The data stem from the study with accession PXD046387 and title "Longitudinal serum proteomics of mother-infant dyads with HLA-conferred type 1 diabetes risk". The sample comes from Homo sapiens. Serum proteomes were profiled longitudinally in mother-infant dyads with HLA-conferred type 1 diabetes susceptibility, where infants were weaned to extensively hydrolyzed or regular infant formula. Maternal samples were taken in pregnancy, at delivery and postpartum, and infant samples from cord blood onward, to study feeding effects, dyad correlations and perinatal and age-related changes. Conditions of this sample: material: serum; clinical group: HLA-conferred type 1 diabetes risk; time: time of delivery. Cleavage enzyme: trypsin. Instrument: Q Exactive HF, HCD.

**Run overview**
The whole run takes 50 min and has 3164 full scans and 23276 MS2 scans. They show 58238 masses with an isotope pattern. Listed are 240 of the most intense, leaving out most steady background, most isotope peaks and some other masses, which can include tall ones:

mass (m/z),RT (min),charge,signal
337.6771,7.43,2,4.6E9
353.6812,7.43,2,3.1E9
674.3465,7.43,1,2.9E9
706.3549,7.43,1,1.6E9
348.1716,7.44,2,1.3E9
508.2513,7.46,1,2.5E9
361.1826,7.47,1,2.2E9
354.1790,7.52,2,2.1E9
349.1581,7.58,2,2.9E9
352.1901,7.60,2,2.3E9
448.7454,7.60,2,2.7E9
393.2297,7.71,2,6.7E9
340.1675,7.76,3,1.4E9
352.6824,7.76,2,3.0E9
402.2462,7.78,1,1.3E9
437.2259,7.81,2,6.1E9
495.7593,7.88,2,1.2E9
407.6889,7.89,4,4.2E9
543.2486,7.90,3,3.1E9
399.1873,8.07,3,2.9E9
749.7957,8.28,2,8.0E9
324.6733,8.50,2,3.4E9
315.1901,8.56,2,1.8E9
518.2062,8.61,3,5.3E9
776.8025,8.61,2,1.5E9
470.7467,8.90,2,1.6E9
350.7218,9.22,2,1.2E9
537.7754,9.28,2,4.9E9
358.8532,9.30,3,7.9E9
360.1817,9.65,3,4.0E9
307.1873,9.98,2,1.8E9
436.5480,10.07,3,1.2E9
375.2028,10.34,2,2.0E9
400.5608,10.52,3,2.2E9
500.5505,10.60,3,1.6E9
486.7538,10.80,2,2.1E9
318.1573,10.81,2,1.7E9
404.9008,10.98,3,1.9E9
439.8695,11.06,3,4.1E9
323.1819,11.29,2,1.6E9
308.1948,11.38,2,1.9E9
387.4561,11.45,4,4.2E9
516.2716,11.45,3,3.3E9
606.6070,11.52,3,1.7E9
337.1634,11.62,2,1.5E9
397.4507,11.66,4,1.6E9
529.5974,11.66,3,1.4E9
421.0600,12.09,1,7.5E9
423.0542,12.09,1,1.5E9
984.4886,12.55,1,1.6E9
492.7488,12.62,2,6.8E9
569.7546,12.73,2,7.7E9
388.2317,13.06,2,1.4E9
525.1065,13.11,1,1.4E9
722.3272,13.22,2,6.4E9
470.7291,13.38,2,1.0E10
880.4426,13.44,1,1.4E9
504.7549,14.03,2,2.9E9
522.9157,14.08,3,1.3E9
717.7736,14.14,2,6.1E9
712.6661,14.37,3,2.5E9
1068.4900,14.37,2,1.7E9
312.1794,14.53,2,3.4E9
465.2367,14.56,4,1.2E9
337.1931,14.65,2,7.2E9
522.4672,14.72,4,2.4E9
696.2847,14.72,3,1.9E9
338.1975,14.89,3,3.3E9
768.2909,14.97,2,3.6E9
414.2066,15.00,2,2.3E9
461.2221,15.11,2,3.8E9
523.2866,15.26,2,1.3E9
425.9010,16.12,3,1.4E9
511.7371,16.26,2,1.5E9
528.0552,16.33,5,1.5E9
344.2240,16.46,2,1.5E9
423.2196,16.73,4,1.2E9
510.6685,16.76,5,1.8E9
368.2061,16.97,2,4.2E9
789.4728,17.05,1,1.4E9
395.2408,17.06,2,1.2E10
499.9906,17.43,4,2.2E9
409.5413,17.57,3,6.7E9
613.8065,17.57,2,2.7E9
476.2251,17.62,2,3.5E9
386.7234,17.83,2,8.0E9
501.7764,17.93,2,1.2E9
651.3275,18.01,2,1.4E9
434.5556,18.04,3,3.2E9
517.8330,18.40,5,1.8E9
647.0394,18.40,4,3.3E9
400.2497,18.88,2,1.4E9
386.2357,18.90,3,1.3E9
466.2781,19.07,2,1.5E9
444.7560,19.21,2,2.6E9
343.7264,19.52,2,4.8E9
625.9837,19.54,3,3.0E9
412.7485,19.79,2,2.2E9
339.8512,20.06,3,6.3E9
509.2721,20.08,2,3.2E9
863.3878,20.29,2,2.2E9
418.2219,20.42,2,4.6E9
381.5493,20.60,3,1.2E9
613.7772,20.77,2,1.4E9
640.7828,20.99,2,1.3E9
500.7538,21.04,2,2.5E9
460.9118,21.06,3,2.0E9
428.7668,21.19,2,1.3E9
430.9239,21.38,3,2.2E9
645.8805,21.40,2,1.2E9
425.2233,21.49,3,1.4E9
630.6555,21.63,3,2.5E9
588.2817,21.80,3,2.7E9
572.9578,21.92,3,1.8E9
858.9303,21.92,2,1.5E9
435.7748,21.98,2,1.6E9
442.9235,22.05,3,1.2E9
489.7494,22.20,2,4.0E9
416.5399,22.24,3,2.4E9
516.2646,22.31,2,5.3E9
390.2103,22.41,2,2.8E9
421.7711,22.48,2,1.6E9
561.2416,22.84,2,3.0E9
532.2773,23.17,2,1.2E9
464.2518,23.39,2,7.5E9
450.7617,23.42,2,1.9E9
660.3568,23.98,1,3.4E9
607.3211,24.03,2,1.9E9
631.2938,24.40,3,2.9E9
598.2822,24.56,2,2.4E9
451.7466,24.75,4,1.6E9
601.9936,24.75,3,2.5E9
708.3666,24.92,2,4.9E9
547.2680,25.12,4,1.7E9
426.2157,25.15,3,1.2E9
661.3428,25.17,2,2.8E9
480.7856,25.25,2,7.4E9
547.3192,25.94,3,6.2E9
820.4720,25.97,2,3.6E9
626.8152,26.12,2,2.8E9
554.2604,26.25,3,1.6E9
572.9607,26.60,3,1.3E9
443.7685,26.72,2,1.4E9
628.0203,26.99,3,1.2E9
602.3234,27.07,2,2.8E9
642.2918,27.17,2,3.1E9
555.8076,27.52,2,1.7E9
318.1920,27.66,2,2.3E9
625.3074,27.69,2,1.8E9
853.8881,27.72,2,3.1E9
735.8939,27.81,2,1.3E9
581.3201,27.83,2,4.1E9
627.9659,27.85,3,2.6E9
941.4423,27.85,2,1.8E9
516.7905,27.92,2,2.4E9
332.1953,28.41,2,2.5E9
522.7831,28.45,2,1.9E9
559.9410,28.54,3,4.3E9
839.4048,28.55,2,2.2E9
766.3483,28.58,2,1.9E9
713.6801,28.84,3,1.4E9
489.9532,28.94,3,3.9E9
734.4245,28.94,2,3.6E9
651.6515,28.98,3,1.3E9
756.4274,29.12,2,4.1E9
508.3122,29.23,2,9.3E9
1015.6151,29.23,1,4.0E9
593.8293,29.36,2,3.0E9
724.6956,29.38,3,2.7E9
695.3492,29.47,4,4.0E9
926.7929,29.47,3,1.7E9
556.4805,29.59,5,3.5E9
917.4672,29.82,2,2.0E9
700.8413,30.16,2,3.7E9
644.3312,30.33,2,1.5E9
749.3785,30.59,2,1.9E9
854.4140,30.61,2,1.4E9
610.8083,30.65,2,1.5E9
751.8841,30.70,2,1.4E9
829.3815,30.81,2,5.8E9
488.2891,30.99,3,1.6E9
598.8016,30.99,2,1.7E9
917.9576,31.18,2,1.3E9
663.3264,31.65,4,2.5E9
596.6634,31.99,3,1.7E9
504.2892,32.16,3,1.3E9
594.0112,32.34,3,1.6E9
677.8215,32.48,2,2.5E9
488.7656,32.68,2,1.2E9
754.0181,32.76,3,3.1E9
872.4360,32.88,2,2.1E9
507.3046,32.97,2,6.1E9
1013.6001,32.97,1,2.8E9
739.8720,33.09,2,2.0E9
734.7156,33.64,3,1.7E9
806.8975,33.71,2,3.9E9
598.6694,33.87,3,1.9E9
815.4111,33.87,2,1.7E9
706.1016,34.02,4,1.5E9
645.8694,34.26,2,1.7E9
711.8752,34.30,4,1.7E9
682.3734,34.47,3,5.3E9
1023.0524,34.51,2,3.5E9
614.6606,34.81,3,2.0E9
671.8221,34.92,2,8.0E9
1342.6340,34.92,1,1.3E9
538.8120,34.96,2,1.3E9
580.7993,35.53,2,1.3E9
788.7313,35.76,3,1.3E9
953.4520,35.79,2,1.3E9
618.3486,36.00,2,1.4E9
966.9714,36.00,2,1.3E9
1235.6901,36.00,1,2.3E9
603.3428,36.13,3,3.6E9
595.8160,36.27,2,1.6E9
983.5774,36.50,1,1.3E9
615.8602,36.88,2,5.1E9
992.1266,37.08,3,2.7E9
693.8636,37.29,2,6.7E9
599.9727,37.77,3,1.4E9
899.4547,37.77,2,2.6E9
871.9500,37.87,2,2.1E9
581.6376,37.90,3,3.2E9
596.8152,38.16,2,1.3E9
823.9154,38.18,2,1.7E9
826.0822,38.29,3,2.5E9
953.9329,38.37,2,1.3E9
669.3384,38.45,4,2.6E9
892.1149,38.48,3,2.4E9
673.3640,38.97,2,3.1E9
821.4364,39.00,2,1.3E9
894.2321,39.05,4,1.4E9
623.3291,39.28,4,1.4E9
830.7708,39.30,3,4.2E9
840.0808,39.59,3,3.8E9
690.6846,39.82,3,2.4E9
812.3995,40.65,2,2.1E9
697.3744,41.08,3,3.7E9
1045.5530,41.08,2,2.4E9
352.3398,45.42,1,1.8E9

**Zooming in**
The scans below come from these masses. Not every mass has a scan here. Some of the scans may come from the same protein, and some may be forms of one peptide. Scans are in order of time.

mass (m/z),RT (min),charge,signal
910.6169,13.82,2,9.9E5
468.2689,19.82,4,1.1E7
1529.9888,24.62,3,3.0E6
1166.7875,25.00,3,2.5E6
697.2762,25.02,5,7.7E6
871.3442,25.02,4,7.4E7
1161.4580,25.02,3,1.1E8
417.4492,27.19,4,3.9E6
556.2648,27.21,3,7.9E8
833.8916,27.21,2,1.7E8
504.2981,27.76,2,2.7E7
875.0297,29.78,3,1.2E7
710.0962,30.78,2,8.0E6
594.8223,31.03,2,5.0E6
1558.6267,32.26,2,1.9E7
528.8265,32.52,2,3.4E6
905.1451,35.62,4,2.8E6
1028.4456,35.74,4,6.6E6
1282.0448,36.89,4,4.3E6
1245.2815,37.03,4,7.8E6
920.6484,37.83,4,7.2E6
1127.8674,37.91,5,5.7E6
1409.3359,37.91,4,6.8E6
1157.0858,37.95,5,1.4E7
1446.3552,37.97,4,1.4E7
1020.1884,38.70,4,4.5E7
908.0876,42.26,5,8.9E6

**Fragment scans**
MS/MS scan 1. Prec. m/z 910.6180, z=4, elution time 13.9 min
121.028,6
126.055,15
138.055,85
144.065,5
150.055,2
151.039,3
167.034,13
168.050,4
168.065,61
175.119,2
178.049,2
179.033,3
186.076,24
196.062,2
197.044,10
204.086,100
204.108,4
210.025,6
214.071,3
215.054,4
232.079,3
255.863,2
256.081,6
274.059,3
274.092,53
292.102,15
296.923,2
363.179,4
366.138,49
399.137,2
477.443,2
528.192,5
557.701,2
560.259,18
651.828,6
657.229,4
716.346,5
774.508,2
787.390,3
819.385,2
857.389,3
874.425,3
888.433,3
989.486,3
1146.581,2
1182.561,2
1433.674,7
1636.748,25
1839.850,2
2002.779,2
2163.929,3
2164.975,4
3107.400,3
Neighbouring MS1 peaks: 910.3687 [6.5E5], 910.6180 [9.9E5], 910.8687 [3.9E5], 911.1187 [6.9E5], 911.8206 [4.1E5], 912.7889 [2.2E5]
Ion assignments: 175.119 [y(1)], 560.259 [y(4)], 716.346 [y(6)], 787.390 [y(7)], 888.433 [y(8)], 989.486 [y(9)], 874.425 [b(10)], 138.055 [HexNAc fragment], 144.065 [HexNAc fragment], 168.065 [HexNAc-2H2O], 186.076 [HexNAc-H2O], 204.086 [HexNAc], 274.092 [NeuAc-H2O], 292.102 [NeuAc], 366.138 [HexHexNAc], 528.192 [Hex2HexNAc], 657.229 [HexHexNAcNeuAc], 1433.674 [Y0], 1636.748 [Y1], 1839.850 [Y2], 2163.929 [Y4]
Best candidate: GTAN[Glycan:HexNAc4Hex5NeuAc2]TTTAGVPC[Carbamidomethyl]QR with an M+1 precursor
Confidence: 0.90

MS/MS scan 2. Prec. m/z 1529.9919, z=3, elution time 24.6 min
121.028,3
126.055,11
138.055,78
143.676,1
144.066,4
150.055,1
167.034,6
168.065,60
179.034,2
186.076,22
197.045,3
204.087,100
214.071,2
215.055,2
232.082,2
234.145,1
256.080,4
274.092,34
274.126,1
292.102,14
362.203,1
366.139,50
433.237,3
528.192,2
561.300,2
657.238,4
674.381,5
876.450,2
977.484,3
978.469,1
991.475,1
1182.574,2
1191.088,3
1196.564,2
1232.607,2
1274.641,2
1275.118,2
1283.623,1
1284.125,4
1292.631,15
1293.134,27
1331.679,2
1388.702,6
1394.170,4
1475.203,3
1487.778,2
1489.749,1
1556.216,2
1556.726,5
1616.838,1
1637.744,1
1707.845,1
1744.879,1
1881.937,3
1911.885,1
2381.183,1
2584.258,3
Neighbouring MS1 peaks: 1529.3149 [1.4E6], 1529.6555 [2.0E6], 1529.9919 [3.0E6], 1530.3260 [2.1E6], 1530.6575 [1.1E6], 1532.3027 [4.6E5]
Ion assignments: 234.145 [y(2)], 362.203 [y(3)], 433.237 [y(4)], 561.300 [y(5)], 674.381 [y(6)], 876.450 [y(8)], 977.484 [y(9)], 1274.641 [y(12)], 1331.679 [y(13)], 1388.702 [y(14)], 1487.778 [y(15)], 1744.879 [y(17)], 1881.937 [y(18)], 138.055 [HexNAc fragment], 144.066 [HexNAc fragment], 168.065 [HexNAc-2H2O], 186.076 [HexNAc-H2O], 204.087 [HexNAc], 274.092 [NeuAc-H2O], 292.102 [NeuAc], 366.139 [HexHexNAc], 528.192 [Hex2HexNAc], 657.238 [HexHexNAcNeuAc], 1191.088 [Y0++], 1292.631 [Y1++], 1394.170 [Y2++], 1475.203 [Y3++], 1556.216 [Y4++], 2381.183 [Y0], 2584.258 [Y1], 1293.134 [Y1++ isotope], 1556.726 [Y4++ isotope]
Best candidate: NN[Glycan:HexNAc4Hex5NeuAc2]ATVHEQVGGPSLTSDLQAQSK with an M+2 precursor
Confidence: 0.90

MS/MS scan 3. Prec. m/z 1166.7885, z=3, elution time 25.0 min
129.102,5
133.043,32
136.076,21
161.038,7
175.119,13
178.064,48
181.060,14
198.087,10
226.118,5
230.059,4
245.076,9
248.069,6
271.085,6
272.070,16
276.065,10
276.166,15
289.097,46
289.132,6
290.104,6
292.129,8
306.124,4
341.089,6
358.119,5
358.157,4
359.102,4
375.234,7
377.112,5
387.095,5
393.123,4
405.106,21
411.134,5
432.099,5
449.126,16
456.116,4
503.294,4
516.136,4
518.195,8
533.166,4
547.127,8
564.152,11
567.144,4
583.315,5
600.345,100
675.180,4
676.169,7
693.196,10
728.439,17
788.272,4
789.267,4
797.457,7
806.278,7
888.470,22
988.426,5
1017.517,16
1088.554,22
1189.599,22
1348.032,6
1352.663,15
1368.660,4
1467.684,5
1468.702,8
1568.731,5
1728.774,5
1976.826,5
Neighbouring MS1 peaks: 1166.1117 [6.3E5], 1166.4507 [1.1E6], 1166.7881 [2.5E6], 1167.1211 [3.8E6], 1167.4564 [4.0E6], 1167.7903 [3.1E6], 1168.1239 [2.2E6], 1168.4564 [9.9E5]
Ion assignments: -
Best candidate: none found

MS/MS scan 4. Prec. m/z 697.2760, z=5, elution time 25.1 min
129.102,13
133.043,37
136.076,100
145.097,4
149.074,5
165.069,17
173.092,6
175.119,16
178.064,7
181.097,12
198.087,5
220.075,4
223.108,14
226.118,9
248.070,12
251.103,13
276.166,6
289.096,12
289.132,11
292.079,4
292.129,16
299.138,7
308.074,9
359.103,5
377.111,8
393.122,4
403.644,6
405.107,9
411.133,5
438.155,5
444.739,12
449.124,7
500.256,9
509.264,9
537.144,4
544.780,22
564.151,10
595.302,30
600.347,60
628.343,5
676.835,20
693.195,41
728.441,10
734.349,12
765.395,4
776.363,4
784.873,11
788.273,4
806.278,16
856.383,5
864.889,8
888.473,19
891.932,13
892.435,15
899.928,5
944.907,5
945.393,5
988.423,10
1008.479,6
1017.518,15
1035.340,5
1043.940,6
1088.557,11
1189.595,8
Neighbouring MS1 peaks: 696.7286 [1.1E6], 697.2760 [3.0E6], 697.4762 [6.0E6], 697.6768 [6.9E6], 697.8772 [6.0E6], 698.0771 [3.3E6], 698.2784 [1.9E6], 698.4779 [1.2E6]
Ion assignments: 175.119 [y(1)], 276.166 [y(2)], 600.347 [y(5)], 728.441 [y(6)], 888.473 [y(7)], 444.739 [y(7)++], 1017.518 [y(8)], 509.264 [y(8)++], 1088.557 [y(9)], 544.780 [y(9)++], 1189.595 [y(10)], 595.302 [y(10)++], 676.835 [y(11)++], 734.349 [y(12)++], 784.873 [y(13)++], 864.889 [y(14)++], 944.907 [y(15)++], 988.423 [y(16)++], 289.096 [b(2)], 449.124 [b(3)], 564.151 [b(4)], 693.195 [b(5)], 806.278 [b(6)], 500.256 [y(8)-H2O++], 776.363 [y(13)-NH3++], 856.383 [y(14)-NH3++], 1043.940 [y(17)-NH3++], 788.273 [b(6)-H2O], 1035.340 [b(8)-H2O], 133.043 [a(1)], 145.097 [internal TA-CO], 173.092 [internal TA], 220.075 [internal C[Carbamidomethyl]S-CO], 223.108 [internal SY-CO], 226.118 [internal PQ], 248.070 [internal C[Carbamidomethyl]S], 251.103 [internal SY], 289.132 [internal C[Carbamidomethyl]K], 292.129 [internal YQ], 359.103 [internal C[Carbamidomethyl]TD-H2O], 377.111 [internal C[Carbamidomethyl]TD], 393.122 [internal C[Carbamidomethyl]SY-H2O], 405.107 [internal C[Carbamidomethyl]DE], 411.133 [internal C[Carbamidomethyl]SY], 537.144 [internal C[Carbamidomethyl]C[Carbamidomethyl]TD], 136.076 [imm Y]
Best candidate: C[Carbamidomethyl]QC[Carbamidomethyl]DELC[Carbamidomethyl]SYYQSC[Carbamidomethyl]C[Carbamidomethyl]TDYTAEC[Carbamidomethyl]KPQVTR
Confidence: 0.99

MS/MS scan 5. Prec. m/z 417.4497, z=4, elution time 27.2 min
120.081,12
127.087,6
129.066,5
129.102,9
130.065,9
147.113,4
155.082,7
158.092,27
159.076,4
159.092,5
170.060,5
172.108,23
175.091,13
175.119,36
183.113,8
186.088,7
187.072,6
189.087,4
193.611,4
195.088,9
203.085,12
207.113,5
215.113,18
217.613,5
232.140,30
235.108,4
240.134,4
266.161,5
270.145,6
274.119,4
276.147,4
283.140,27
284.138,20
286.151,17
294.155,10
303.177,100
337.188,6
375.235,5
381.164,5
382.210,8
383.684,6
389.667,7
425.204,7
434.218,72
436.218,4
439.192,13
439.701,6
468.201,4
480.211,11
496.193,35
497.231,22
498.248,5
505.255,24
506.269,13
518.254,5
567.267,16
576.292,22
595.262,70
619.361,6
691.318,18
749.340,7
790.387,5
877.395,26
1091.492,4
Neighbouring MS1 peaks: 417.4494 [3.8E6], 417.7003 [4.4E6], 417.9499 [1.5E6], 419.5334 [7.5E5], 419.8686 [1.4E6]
Ion assignments: 175.119 [y(1)], 232.140 [y(2)], 303.177 [y(3)], 434.218 [y(4)], 217.613 [y(4)++], 505.255 [y(5)], 576.292 [y(6)], 691.318 [y(7)], 790.387 [y(8)], 496.193 [b(4)], 595.262 [b(5)], 749.340 [b(7)], 877.395 [b(8)], 1091.492 [b(10)], 158.092 [y(1)-NH3], 215.113 [y(2)-NH3], 286.151 [y(3)-NH3], 274.119 [a(2)], 468.201 [a(4)], 567.267 [a(5)], 127.087 [internal PG-CO], 129.066 [internal AG], 155.082 [internal PG], 159.076 [internal DA-CO], 175.091 [internal AM-CO], 186.088 [internal GQ], 187.072 [internal DA], 195.088 [internal HG], 203.085 [internal AM], 283.140 [internal PGQ], 294.155 [internal HGV], 381.164 [internal WHG], 382.210 [internal VPGQ], 159.092 [imm W]
Best candidate: DWHGVPGQVDAAMAGR
Confidence: 0.99

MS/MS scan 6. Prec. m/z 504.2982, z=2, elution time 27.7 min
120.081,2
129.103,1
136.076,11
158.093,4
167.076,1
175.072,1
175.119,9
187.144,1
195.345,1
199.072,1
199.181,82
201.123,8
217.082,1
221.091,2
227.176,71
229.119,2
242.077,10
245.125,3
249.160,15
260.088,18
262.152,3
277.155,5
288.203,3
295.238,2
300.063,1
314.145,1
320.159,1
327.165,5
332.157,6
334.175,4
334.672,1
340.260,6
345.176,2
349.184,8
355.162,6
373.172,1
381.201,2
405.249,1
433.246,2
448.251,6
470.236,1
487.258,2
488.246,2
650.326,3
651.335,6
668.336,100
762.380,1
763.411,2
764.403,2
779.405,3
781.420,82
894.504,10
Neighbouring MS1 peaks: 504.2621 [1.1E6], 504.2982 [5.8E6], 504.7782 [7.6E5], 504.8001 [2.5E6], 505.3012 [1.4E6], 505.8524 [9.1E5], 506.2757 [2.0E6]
Ion assignments: 175.119 [y(1)], 668.336 [y(6)], 334.672 [y(6)++], 781.420 [y(7)], 894.504 [y(8)], 227.176 [b(2)], 340.260 [b(3)], 158.093 [y(1)-NH3], 650.326 [y(6)-H2O], 763.411 [y(7)-H2O], 199.181 [a(2)], 120.081 [imm F]
Best candidate: ILLTFSTGR
Confidence: 0.65

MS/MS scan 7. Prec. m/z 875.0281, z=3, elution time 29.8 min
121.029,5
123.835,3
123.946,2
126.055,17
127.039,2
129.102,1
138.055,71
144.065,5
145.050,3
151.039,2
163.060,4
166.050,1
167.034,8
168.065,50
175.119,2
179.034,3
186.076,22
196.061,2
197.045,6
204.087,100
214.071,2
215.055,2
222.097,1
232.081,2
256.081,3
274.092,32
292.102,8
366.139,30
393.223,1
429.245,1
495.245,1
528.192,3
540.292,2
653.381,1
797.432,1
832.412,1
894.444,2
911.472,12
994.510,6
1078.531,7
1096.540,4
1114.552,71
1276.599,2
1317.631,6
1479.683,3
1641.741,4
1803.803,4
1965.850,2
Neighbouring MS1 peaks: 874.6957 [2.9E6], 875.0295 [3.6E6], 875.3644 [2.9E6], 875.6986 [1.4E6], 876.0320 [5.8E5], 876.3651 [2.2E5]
Ion assignments: 175.119 [y(1)], 393.223 [y(3)], 540.292 [y(4)], 653.381 [y(5)], 797.432 [y(7)], 138.055 [HexNAc fragment], 144.065 [HexNAc fragment], 168.065 [HexNAc-2H2O], 186.076 [HexNAc-H2O], 204.087 [HexNAc], 274.092 [NeuAc-H2O], 292.102 [NeuAc], 366.139 [HexHexNAc], 528.192 [Hex2HexNAc], 911.472 [Y0], 1114.552 [Y1], 1317.631 [Y2], 1479.683 [Y3], 1641.741 [Y4], 1803.803 [Y5]
Best candidate: N[Glycan:HexNAc3Hex5NeuAc1]GSLFAFR with an M+1 precursor
Confidence: 0.90

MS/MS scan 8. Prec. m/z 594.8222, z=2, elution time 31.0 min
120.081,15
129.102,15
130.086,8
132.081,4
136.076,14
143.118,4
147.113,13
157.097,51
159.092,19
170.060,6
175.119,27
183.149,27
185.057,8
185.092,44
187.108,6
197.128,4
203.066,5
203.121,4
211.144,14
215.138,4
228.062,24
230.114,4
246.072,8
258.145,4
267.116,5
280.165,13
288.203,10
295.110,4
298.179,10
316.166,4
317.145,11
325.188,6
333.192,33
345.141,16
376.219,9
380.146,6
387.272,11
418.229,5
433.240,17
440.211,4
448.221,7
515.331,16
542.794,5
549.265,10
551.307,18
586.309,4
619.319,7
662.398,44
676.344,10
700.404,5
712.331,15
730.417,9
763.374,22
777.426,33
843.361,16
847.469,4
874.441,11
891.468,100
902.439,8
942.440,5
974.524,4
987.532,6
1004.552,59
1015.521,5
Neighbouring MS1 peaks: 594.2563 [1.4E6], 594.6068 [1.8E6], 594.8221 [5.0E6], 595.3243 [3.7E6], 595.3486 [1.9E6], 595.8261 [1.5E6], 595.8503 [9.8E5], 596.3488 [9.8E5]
Ion assignments: 175.119 [y(1)], 288.203 [y(2)], 387.272 [y(3)], 515.331 [y(4)], 662.398 [y(5)], 777.426 [y(6)], 891.468 [y(7)], 1004.552 [y(8)], 551.307 [y(9)++], 185.092 [b(2)], 298.179 [b(3)], 874.441 [y(7)-NH3], 987.532 [y(8)-NH3], 542.794 [y(9)-NH3++], 280.165 [b(3)-H2O], 157.097 [a(2)], 586.309 [prec-NH3++], 183.149 [internal PL-CO], 211.144 [internal PL], 325.188 [internal PLN], 440.211 [internal PLND], 120.081 [imm F]
Best candidate: SPLNDFQVLR
Confidence: 0.99

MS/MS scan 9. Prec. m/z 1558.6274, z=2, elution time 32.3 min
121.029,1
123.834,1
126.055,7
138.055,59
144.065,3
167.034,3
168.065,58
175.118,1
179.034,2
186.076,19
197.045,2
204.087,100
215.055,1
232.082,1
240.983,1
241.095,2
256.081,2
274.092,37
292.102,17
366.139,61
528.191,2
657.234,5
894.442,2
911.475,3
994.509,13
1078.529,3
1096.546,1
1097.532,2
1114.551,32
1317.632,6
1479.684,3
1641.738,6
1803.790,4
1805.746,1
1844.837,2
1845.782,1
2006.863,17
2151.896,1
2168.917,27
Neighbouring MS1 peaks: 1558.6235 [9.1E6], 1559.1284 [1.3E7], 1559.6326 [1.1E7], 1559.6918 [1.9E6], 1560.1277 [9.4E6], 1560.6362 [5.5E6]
Ion assignments: -
Best candidate: unidentified

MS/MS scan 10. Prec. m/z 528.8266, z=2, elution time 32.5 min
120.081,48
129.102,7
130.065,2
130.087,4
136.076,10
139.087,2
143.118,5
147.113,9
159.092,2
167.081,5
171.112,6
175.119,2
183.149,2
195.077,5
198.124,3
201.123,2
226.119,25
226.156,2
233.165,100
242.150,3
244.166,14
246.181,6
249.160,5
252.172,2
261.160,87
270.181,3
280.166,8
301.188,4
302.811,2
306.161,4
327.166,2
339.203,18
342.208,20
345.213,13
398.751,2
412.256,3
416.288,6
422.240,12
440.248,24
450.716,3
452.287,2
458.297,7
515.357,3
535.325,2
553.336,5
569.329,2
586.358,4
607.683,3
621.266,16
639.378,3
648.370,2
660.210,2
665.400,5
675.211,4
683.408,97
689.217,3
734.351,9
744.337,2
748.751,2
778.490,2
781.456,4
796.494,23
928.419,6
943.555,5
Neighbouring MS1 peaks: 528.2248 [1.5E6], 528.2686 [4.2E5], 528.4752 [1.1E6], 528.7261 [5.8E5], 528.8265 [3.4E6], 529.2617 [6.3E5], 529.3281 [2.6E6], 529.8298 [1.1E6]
Ion assignments: 147.113 [y(1)], 244.166 [y(2)], 345.213 [y(3)], 458.297 [y(4)], 586.358 [y(5)], 683.408 [y(6)], 342.208 [y(6)++], 796.494 [y(7)], 398.751 [y(7)++], 943.555 [y(8)], 261.160 [b(2)], 129.102 [y(1)-H2O], 130.087 [y(1)-NH3], 226.156 [y(2)-H2O], 569.329 [y(5)-NH3], 665.400 [y(6)-H2O], 778.490 [y(7)-H2O], 233.165 [a(2)], 198.124 [internal PQ-CO], 226.119 [internal PQ], 242.150 [internal QI], 339.203 [internal IPQ], 440.248 [internal PQIT], 452.287 [internal IPQI], 120.081 [imm F]
Best candidate: LFIPQITPK
Confidence: 0.99

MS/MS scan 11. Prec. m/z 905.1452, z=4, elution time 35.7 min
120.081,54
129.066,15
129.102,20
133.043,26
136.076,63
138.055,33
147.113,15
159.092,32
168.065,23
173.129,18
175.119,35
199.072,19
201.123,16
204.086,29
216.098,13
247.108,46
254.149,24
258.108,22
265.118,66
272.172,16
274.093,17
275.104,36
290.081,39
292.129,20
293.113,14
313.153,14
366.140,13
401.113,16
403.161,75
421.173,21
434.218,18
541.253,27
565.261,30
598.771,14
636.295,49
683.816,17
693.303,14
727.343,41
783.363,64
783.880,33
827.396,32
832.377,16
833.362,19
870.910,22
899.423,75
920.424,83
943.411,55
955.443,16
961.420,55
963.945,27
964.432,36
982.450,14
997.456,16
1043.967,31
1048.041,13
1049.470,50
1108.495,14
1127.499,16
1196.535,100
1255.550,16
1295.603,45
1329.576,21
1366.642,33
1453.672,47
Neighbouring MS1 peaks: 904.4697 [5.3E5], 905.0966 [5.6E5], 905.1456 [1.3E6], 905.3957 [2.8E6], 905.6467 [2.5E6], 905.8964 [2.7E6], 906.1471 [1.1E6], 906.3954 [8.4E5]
Ion assignments: 175.119 [y(1)], 434.218 [y(3)], 565.261 [y(4)], 636.295 [y(5)], 783.363 [y(6)], 920.424 [y(7)], 1049.470 [y(8)], 1196.535 [y(9)], 598.771 [y(9)++], 1295.603 [y(10)], 1366.642 [y(11)], 683.816 [y(11)++], 1453.672 [y(12)], 727.343 [y(12)++], 783.880 [y(13)++], 827.396 [y(14)++], 870.910 [y(15)++], 899.423 [y(16)++], 963.945 [y(17)++], 1043.967 [y(18)++], 1108.495 [y(19)++], 293.113 [b(2)], 421.173 [b(3)], 833.362 [b(6)], 961.420 [b(7)], 955.443 [y(17)-NH3++], 275.104 [b(2)-H2O], 403.161 [b(3)-H2O], 943.411 [b(7)-H2O], 1127.499 [b(9)-H2O], 1255.550 [b(10)-H2O], 265.118 [a(2)], 173.129 [internal SL-CO], 201.123 [internal SL], 216.098 [internal SQ], 258.108 [internal QE], 290.081 [internal EC[Carbamidomethyl]], 292.129 [internal YQ], 313.153 [internal QPS], 541.253 [internal QFQH], 120.081 [imm F], 133.043 [imm C(cam)], 136.076 [imm Y]
Best candidate: EYQFQHQPSQEEC[Carbamidomethyl]EGSSLSAVFEHFAMMQR
Confidence: 0.99

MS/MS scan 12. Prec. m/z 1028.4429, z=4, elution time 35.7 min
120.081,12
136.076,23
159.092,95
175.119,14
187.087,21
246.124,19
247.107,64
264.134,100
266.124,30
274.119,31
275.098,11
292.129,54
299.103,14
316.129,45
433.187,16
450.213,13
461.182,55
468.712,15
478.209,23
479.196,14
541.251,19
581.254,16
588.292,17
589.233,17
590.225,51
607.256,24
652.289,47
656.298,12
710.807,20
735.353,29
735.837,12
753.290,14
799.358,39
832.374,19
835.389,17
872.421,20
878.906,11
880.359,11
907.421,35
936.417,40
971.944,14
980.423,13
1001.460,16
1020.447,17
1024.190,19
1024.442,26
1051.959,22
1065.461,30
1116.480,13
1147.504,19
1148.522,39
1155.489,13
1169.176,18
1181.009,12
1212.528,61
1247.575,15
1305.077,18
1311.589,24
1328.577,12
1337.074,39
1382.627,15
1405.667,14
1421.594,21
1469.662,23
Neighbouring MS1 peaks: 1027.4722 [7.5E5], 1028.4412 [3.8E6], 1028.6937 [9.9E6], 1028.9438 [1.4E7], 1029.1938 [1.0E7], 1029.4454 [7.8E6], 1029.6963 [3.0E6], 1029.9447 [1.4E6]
Ion assignments: 175.119 [y(1)], 450.213 [y(3)], 581.254 [y(4)], 652.289 [y(5)], 799.358 [y(6)], 936.417 [y(7)], 468.712 [y(7)++], 1065.461 [y(8)], 1212.528 [y(9)], 1311.589 [y(10)], 656.298 [y(10)++], 1382.627 [y(11)], 1469.662 [y(12)], 835.389 [y(14)++], 878.906 [y(15)++], 907.421 [y(16)++], 971.944 [y(17)++], 1051.959 [y(18)++], 1116.480 [y(19)++], 1181.009 [y(20)++], 1337.074 [y(23)++], 292.129 [b(2)], 478.209 [b(3)], 607.256 [b(4)], 433.187 [y(3)-NH3], 588.292 [y(5)-CH4SO], 872.421 [y(7)-CH4SO], 1001.460 [y(8)-CH4SO], 1148.522 [y(9)-CH4SO], 1405.667 [y(12)-CH4SO], 1305.077 [y(23)-CH4SO++], 274.119 [b(2)-H2O], 461.182 [b(3)-NH3], 590.225 [b(4)-NH3], 753.290 [b(5)-NH3], 880.359 [b(6)-H2O], 1155.489 [b(8)-H2O], 1421.594 [b(10)-NH3], 710.807 [b(10)-H2O++], 264.134 [a(2)], 1024.190 [prec-NH3++++], 266.124 [internal QH], 316.129 [internal WE], 541.251 [internal QFQH], 120.081 [imm F], 136.076 [imm Y], 159.092 [imm W], 1024.442 [prec-NH3++++ isotope]
Best candidate: QYWEYQFQHQPSQEEC[Carbamidomethyl]EGSSLSAVFEHFAMM[Oxidation]QR
Confidence: 0.95

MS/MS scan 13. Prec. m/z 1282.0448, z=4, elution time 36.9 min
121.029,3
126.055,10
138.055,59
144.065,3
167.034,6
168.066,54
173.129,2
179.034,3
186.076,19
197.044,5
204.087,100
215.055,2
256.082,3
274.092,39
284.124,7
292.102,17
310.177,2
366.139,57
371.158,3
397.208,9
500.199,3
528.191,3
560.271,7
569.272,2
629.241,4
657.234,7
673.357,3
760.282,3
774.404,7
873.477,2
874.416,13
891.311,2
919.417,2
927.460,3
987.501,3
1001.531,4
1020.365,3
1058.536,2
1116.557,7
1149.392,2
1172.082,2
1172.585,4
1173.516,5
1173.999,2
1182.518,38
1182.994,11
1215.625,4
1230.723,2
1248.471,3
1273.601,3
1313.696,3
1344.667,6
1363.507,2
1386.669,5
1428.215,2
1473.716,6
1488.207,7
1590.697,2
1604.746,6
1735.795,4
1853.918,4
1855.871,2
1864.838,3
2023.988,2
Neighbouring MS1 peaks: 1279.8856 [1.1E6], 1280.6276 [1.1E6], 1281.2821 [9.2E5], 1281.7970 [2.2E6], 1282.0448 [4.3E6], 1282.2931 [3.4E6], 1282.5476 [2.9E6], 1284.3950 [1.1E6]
Ion assignments: 569.272 [y(5)], 874.416 [y(8)], 987.501 [y(9)], 1058.536 [y(10)], 1313.696 [y(13)], 1853.918 [y(18)], 927.460 [y(18)++], 1172.082 [y(23)++], 919.417 [b(9)], 138.055 [HexNAc fragment], 144.065 [HexNAc fragment], 168.066 [HexNAc-2H2O], 186.076 [HexNAc-H2O], 204.087 [HexNAc], 366.139 [HexHexNAc], 528.191 [Hex2HexNAc], 1386.669 [Y0++], 1488.207 [Y1++], 1172.585 [y(23)++ isotope]
Best candidate: NISDGFDGIPDNVDAALALPAHSYSGR plus an N-glycan near 2353 Da; its composition is open
Confidence: 0.90

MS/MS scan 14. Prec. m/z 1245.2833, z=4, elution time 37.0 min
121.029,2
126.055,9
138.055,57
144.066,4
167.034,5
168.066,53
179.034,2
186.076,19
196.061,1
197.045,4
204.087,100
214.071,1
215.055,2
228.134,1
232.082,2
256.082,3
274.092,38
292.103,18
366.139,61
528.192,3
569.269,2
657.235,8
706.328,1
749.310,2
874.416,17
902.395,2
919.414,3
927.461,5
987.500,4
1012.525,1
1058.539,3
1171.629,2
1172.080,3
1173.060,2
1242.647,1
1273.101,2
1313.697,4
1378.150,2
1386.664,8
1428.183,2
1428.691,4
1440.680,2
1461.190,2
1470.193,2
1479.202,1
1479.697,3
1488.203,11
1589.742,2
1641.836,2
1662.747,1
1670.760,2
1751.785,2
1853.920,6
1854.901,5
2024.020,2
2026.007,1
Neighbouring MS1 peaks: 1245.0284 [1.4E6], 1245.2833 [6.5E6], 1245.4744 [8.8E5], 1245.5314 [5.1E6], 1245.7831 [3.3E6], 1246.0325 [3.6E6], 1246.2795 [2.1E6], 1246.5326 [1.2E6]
Ion assignments: 569.269 [y(5)], 706.328 [y(6)], 874.416 [y(8)], 987.500 [y(9)], 1058.539 [y(10)], 1171.629 [y(11)], 1313.697 [y(13)], 1641.836 [y(16)], 1853.920 [y(18)], 927.461 [y(18)++], 2024.020 [y(20)], 1172.080 [y(23)++], 1273.101 [y(25)++], 228.134 [b(2)], 749.310 [b(7)], 919.414 [b(9)], 902.395 [b(9)-NH3], 138.055 [HexNAc fragment], 144.066 [HexNAc fragment], 168.066 [HexNAc-2H2O], 186.076 [HexNAc-H2O], 204.087 [HexNAc], 274.092 [NeuAc-H2O], 292.103 [NeuAc], 366.139 [HexHexNAc], 528.192 [Hex2HexNAc], 657.235 [HexHexNAcNeuAc], 1386.664 [Y0++], 1488.203 [Y1++], 1589.742 [Y2++], 1670.760 [Y3++], 1751.785 [Y4++]
Best candidate: N[Glycan:HexNAc4Hex5NeuAc2]ISDGFDGIPDNVDAALALPAHSYSGR with an M+1 precursor
Confidence: 0.90

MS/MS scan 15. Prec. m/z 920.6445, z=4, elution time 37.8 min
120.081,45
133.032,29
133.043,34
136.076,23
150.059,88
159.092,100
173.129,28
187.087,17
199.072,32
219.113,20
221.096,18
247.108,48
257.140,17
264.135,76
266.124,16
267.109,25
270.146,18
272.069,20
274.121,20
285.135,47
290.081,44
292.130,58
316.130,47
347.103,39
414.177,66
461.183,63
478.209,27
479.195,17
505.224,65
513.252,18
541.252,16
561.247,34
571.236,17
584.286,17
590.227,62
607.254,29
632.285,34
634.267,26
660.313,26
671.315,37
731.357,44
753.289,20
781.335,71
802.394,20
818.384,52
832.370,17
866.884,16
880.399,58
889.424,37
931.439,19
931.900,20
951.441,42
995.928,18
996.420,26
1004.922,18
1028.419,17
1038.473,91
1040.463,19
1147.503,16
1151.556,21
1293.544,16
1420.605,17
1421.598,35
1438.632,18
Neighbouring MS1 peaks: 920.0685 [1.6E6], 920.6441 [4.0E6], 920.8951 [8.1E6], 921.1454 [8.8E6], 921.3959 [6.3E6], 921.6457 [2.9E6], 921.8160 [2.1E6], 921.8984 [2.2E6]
Compared with scan 12, the neutral mass is about 431.19 Da lighter. Recurring here: scan 12's b(2), b(3) and b(4). Shifted by that mass: that scan's y(4) to 150.059 (y(1) here), y(5) to 221.096 (y(2) here), y(7) to 505.224 (y(4) here), y(8) to 634.267 (y(5) here), y(9) to 781.335 (y(6) here).
Ion assignments: 150.059 [y(1)], 221.096 [y(2)], 505.224 [y(4)], 634.267 [y(5)], 781.335 [y(6)], 880.399 [y(7)], 951.441 [y(8)], 1038.473 [y(9)], 1151.556 [y(10)], 292.130 [b(2)], 478.209 [b(3)], 607.254 [b(4)], 1438.632 [b(10)], 1004.922 [b(15)++], 274.121 [b(2)-H2O], 461.183 [b(3)-NH3], 590.227 [b(4)-NH3], 753.289 [b(5)-NH3], 1028.419 [b(7)-NH3], 1293.544 [b(9)-NH3], 1420.605 [b(10)-H2O], 1421.598 [b(10)-NH3], 866.884 [b(13)-H2O++], 931.900 [b(14)-NH3++], 995.928 [b(15)-H2O++], 996.420 [b(15)-NH3++], 264.135 [a(2)], 219.113 [internal FA], 257.140 [internal HF-CO], 266.124 [internal QH], 267.109 [internal EH], 272.069 [internal EC[Carbamidomethyl]-H2O], 285.135 [internal HF], 290.081 [internal EC[Carbamidomethyl]], 316.130 [internal WE], 347.103 [internal C[Carbamidomethyl]EG], 414.177 [internal FEH], 479.195 [internal YWE], 541.252 [internal QFQH], 561.247 [internal FEHF], 571.236 [internal PSQEE], 120.081 [imm F], 133.043 [imm C(cam)], 136.076 [imm Y], 159.092 [imm W]
Best candidate: QYWEYQFQHQPSQEEC[Carbamidomethyl]EGSSLSAVFEHFAM
Confidence: 0.90

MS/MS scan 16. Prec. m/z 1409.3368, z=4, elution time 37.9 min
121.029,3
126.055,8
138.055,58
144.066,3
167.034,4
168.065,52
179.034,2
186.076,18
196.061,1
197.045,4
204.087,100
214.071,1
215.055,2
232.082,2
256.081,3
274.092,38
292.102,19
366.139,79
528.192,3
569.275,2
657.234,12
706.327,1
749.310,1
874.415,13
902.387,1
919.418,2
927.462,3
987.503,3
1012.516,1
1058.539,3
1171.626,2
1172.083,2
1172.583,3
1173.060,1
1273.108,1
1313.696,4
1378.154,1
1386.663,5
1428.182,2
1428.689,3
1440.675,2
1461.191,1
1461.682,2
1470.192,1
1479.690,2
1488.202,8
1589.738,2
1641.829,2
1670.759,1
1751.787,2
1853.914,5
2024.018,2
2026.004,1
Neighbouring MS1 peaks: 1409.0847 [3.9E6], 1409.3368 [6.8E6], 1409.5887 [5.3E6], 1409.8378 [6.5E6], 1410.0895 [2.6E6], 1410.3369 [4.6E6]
Ion assignments: 569.275 [y(5)], 706.327 [y(6)], 874.415 [y(8)], 987.503 [y(9)], 1058.539 [y(10)], 1171.626 [y(11)], 1313.696 [y(13)], 1641.829 [y(16)], 1853.914 [y(18)], 927.462 [y(18)++], 2024.018 [y(20)], 1012.516 [y(20)++], 1172.083 [y(23)++], 1273.108 [y(25)++], 749.310 [b(7)], 919.418 [b(9)], 902.387 [b(9)-NH3], 138.055 [HexNAc fragment], 144.066 [HexNAc fragment], 168.065 [HexNAc-2H2O], 186.076 [HexNAc-H2O], 204.087 [HexNAc], 274.092 [NeuAc-H2O], 292.102 [NeuAc], 366.139 [HexHexNAc], 528.192 [Hex2HexNAc], 657.234 [HexHexNAcNeuAc], 1386.663 [Y0++], 1488.202 [Y1++], 1589.738 [Y2++], 1670.759 [Y3++], 1751.787 [Y4++], 1172.583 [y(23)++ isotope]
Best candidate: N[Glycan:HexNAc5Hex6NeuAc3]ISDGFDGIPDNVDAALALPAHSYSGR with an M+1 precursor
Confidence: 0.90

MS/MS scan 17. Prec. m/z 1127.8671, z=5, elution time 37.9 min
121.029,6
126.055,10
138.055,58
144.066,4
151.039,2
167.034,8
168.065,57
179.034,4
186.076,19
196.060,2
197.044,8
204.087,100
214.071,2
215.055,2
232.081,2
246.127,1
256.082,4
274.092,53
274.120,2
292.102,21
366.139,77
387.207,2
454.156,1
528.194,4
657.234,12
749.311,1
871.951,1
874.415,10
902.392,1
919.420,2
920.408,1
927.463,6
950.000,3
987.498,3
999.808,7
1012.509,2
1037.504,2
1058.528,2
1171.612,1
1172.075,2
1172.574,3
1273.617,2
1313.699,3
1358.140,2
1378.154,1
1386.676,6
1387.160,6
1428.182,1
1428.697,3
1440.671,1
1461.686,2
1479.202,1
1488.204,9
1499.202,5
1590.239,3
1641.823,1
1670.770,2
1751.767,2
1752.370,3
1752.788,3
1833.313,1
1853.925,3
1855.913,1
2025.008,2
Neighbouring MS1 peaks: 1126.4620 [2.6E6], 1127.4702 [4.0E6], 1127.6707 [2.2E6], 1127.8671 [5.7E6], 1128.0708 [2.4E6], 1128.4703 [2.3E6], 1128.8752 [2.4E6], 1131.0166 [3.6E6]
Ion assignments: 874.415 [y(8)], 987.498 [y(9)], 1058.528 [y(10)], 1171.612 [y(11)], 1313.699 [y(13)], 1428.697 [y(14)], 1641.823 [y(16)], 1853.925 [y(18)], 927.463 [y(18)++], 1012.509 [y(20)++], 1172.075 [y(23)++], 749.311 [b(7)], 919.420 [b(9)], 902.392 [b(9)-NH3], 138.055 [HexNAc fragment], 144.066 [HexNAc fragment], 168.065 [HexNAc-2H2O], 186.076 [HexNAc-H2O], 204.087 [HexNAc], 274.092 [NeuAc-H2O], 292.102 [NeuAc], 366.139 [HexHexNAc], 528.194 [Hex2HexNAc], 657.234 [HexHexNAcNeuAc], 1386.676 [Y0++], 1488.204 [Y1++], 1670.770 [Y3++], 1751.767 [Y4++], 1172.574 [y(23)++ isotope]
Best candidate: N[Glycan:HexNAc5Hex6NeuAc3]ISDGFDGIPDNVDAALALPAHSYSGR with an M+2 precursor
Confidence: 0.90

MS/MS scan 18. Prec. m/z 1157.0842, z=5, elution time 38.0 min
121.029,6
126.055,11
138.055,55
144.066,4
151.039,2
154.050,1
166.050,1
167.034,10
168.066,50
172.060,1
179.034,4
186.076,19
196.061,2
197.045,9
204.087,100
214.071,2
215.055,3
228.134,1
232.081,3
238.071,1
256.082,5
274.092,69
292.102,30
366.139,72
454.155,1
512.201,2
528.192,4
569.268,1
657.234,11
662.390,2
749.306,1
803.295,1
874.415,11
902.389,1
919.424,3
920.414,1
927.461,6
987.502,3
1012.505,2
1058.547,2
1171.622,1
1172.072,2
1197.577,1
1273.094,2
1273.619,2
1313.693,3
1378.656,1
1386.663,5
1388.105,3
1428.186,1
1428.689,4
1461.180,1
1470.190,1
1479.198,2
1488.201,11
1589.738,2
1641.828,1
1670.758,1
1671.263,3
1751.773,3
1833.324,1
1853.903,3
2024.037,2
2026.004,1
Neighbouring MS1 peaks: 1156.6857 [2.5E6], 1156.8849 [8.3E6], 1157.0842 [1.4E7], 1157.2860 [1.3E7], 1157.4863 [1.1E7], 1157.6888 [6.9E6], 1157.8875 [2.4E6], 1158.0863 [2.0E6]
Ion assignments: 569.268 [y(5)], 874.415 [y(8)], 987.502 [y(9)], 1058.547 [y(10)], 1171.622 [y(11)], 1313.693 [y(13)], 1641.828 [y(16)], 1853.903 [y(18)], 927.461 [y(18)++], 2024.037 [y(20)], 1012.505 [y(20)++], 1172.072 [y(23)++], 1273.094 [y(25)++], 228.134 [b(2)], 749.306 [b(7)], 919.424 [b(9)], 902.389 [b(9)-NH3], 138.055 [HexNAc fragment], 144.066 [HexNAc fragment], 168.066 [HexNAc-2H2O], 186.076 [HexNAc-H2O], 204.087 [HexNAc], 274.092 [NeuAc-H2O], 292.102 [NeuAc], 366.139 [HexHexNAc], 512.201 [HexHexNAcFuc], 528.192 [Hex2HexNAc], 657.234 [HexHexNAcNeuAc], 1386.663 [Y0++], 1488.201 [Y1++], 1589.738 [Y2++], 1670.758 [Y3++], 1751.773 [Y4++], 1671.263 [Y3++ isotope]
Best candidate: N[Glycan:HexNAc5Hex6Fuc1NeuAc3]ISDGFDGIPDNVDAALALPAHSYSGR with an M+2 precursor
Confidence: 0.90

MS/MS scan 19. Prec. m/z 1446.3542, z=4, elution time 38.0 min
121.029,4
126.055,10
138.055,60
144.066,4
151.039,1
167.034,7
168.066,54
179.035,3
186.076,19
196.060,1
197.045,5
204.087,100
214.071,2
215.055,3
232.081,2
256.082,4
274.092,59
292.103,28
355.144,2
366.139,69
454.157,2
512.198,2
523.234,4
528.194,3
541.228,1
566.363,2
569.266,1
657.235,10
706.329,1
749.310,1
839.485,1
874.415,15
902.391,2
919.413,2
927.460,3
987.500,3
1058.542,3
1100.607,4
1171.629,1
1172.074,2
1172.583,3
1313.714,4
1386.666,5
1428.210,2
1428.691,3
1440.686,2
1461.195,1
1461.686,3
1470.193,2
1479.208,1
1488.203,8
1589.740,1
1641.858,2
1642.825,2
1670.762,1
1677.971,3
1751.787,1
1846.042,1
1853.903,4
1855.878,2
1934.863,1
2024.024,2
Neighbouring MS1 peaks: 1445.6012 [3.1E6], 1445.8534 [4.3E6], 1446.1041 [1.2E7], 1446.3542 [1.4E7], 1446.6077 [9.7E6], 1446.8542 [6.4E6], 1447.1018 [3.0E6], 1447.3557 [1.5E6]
Ion assignments: 569.266 [y(5)], 706.329 [y(6)], 874.415 [y(8)], 987.500 [y(9)], 1058.542 [y(10)], 1171.629 [y(11)], 1313.714 [y(13)], 1641.858 [y(16)], 1853.903 [y(18)], 927.460 [y(18)++], 2024.024 [y(20)], 1172.074 [y(23)++], 749.310 [b(7)], 919.413 [b(9)], 902.391 [b(9)-NH3], 138.055 [HexNAc fragment], 144.066 [HexNAc fragment], 168.066 [HexNAc-2H2O], 186.076 [HexNAc-H2O], 204.087 [HexNAc], 366.139 [HexHexNAc], 512.198 [HexHexNAcFuc], 528.194 [Hex2HexNAc], 1386.666 [Y0++], 1488.203 [Y1++], 1589.740 [Y2++], 1670.762 [Y3++], 1751.787 [Y4++], 541.228 [internal PDNVD], 1172.583 [y(23)++ isotope]
Best candidate: NISDGFDGIPDNVDAALALPAHSYSGR, glycosylated (about 3010 Da of glycan, composition uncertain)
Confidence: 0.90

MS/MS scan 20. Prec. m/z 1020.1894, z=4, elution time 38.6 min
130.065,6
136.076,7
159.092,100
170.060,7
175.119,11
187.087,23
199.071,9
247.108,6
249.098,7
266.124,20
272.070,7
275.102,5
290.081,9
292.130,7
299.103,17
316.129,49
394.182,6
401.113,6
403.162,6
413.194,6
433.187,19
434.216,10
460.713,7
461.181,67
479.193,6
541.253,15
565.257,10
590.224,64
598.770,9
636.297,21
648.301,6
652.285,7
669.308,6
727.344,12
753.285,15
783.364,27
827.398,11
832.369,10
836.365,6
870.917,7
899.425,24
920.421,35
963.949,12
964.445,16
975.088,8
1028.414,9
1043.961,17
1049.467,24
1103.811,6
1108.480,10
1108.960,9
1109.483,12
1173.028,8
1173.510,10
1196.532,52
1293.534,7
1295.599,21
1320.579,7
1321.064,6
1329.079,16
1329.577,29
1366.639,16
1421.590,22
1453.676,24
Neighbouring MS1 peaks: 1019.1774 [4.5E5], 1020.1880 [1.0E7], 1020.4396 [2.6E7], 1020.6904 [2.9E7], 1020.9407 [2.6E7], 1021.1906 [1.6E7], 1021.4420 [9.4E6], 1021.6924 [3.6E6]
Against scan 11, the neutral mass is about 460.18 Da heavier. Recurring here: that scan's y(12), y(12)++, y(14)++, y(15)++, y(16)++, y(17)++, y(18)++ and y(19)++. Moved by the same mass: that scan's b(2) to 753.285 (b(5) here), b(6) to 1293.534 (b(9) here), b(7) to 1421.590 (b(10) here).
Ion assignments: 175.119 [y(1)], 434.216 [y(3)], 565.257 [y(4)], 636.297 [y(5)], 783.364 [y(6)], 920.421 [y(7)], 460.713 [y(7)++], 1049.467 [y(8)], 1196.532 [y(9)], 598.770 [y(9)++], 1295.599 [y(10)], 648.301 [y(10)++], 1366.639 [y(11)], 1453.676 [y(12)], 727.344 [y(12)++], 827.398 [y(14)++], 870.917 [y(15)++], 899.425 [y(16)++], 963.949 [y(17)++], 1043.961 [y(18)++], 1108.480 [y(19)++], 1329.079 [y(23)++], 275.102 [b(2)], 461.181 [b(3)], 590.224 [b(4)], 753.285 [b(5)], 1028.414 [b(7)], 1293.534 [b(9)], 1421.590 [b(10)], 247.108 [a(2)], 433.187 [a(3)], 266.124 [internal QH], 272.070 [internal EC[Carbamidomethyl]-H2O], 290.081 [internal EC[Carbamidomethyl]], 292.130 [internal YQ], 316.129 [internal WE], 394.182 [internal QHQ], 413.194 [internal FQH], 479.193 [internal YWE], 541.253 [internal QFQH], 136.076 [imm Y], 159.092 [imm W], 964.445 [y(17)++ isotope], 1329.577 [y(23)++ isotope]
Best candidate: [Gln->pyro-Glu]-QYWEYQFQHQPSQEEC[Carbamidomethyl]EGSSLSAVFEHFAMMQR
Confidence: 0.99

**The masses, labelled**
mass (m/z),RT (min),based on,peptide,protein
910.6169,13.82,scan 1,GTAN[Glycan:HexNAc4Hex5NeuAc2]TTTAGVPC[Carbamidomethyl]QR with an M+1 precursor,MST1
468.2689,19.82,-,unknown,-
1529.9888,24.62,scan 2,NN[Glycan:HexNAc4Hex5NeuAc2]ATVHEQVGGPSLTSDLQAQSK with an M+2 precursor,VTN
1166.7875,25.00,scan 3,unknown,-
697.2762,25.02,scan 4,C[Carbamidomethyl]QC[Carbamidomethyl]DELC[Carbamidomethyl]SYYQSC[Carbamidomethyl]C[Carbamidomethyl]TDYTAEC[Carbamidomethyl]KPQVTR,VTN
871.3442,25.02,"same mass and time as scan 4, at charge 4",C[Carbamidomethyl]QC[Carbamidomethyl]DELC[Carbamidomethyl]SYYQSC[Carbamidomethyl]C[Carbamidomethyl]TDYTAEC[Carbamidomethyl]KPQVTR,VTN
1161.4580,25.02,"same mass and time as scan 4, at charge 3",C[Carbamidomethyl]QC[Carbamidomethyl]DELC[Carbamidomethyl]SYYQSC[Carbamidomethyl]C[Carbamidomethyl]TDYTAEC[Carbamidomethyl]KPQVTR,VTN
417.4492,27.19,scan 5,DWHGVPGQVDAAMAGR,VTN
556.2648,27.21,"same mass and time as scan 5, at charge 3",DWHGVPGQVDAAMAGR,VTN
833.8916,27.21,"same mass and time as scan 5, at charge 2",DWHGVPGQVDAAMAGR,VTN
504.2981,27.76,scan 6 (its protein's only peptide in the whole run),ILLTFSTGR (uncertain),"MMP16, if the peptide is right (rests on one peptide)"
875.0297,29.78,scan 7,N[Glycan:HexNAc3Hex5NeuAc1]GSLFAFR with an M+1 precursor,VTN
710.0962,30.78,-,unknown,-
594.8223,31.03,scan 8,SPLNDFQVLR,MST1
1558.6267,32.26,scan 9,unknown,-
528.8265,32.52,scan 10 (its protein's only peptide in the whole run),LFIPQITPK,PSG11 (rests on one peptide)
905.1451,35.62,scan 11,EYQFQHQPSQEEC[Carbamidomethyl]EGSSLSAVFEHFAMMQR,VTN
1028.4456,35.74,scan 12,QYWEYQFQHQPSQEEC[Carbamidomethyl]EGSSLSAVFEHFAMM[Oxidation]QR,VTN
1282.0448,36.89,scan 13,NISDGFDGIPDNVDAALALPAHSYSGR carrying about 2353 Da of N-glycan of unsettled composition,VTN
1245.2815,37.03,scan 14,N[Glycan:HexNAc4Hex5NeuAc2]ISDGFDGIPDNVDAALALPAHSYSGR with an M+1 precursor,VTN
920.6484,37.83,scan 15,QYWEYQFQHQPSQEEC[Carbamidomethyl]EGSSLSAVFEHFAM,VTN
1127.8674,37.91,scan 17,N[Glycan:HexNAc5Hex6NeuAc3]ISDGFDGIPDNVDAALALPAHSYSGR with an M+2 precursor,VTN
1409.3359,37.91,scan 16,N[Glycan:HexNAc5Hex6NeuAc3]ISDGFDGIPDNVDAALALPAHSYSGR with an M+1 precursor,VTN
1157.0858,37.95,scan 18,N[Glycan:HexNAc5Hex6Fuc1NeuAc3]ISDGFDGIPDNVDAALALPAHSYSGR with an M+2 precursor,VTN
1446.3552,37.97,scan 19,NISDGFDGIPDNVDAALALPAHSYSGR carrying about 3010 Da of N-glycan of unsettled composition,VTN
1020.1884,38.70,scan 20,[Gln->pyro-Glu]-QYWEYQFQHQPSQEEC[Carbamidomethyl]EGSSLSAVFEHFAMMQR,VTN
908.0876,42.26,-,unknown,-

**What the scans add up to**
- Scans 1 and 8: 2 peptides of Hepatocyte growth factor-like protein (MST1, P26927). These scans cover residues 21-30 and 293-306 of its 711 residues.
- Scans 2, 4, 5, 7, 11, 12, 13, 14, 15, 16, 17, 18, 19 and 20: 8 peptides of Vitronectin (VTN, P04004). These scans cover residues 38-64, 85-107, 169-176, 242-268, 278-310 and 338-353 of its 478 residues.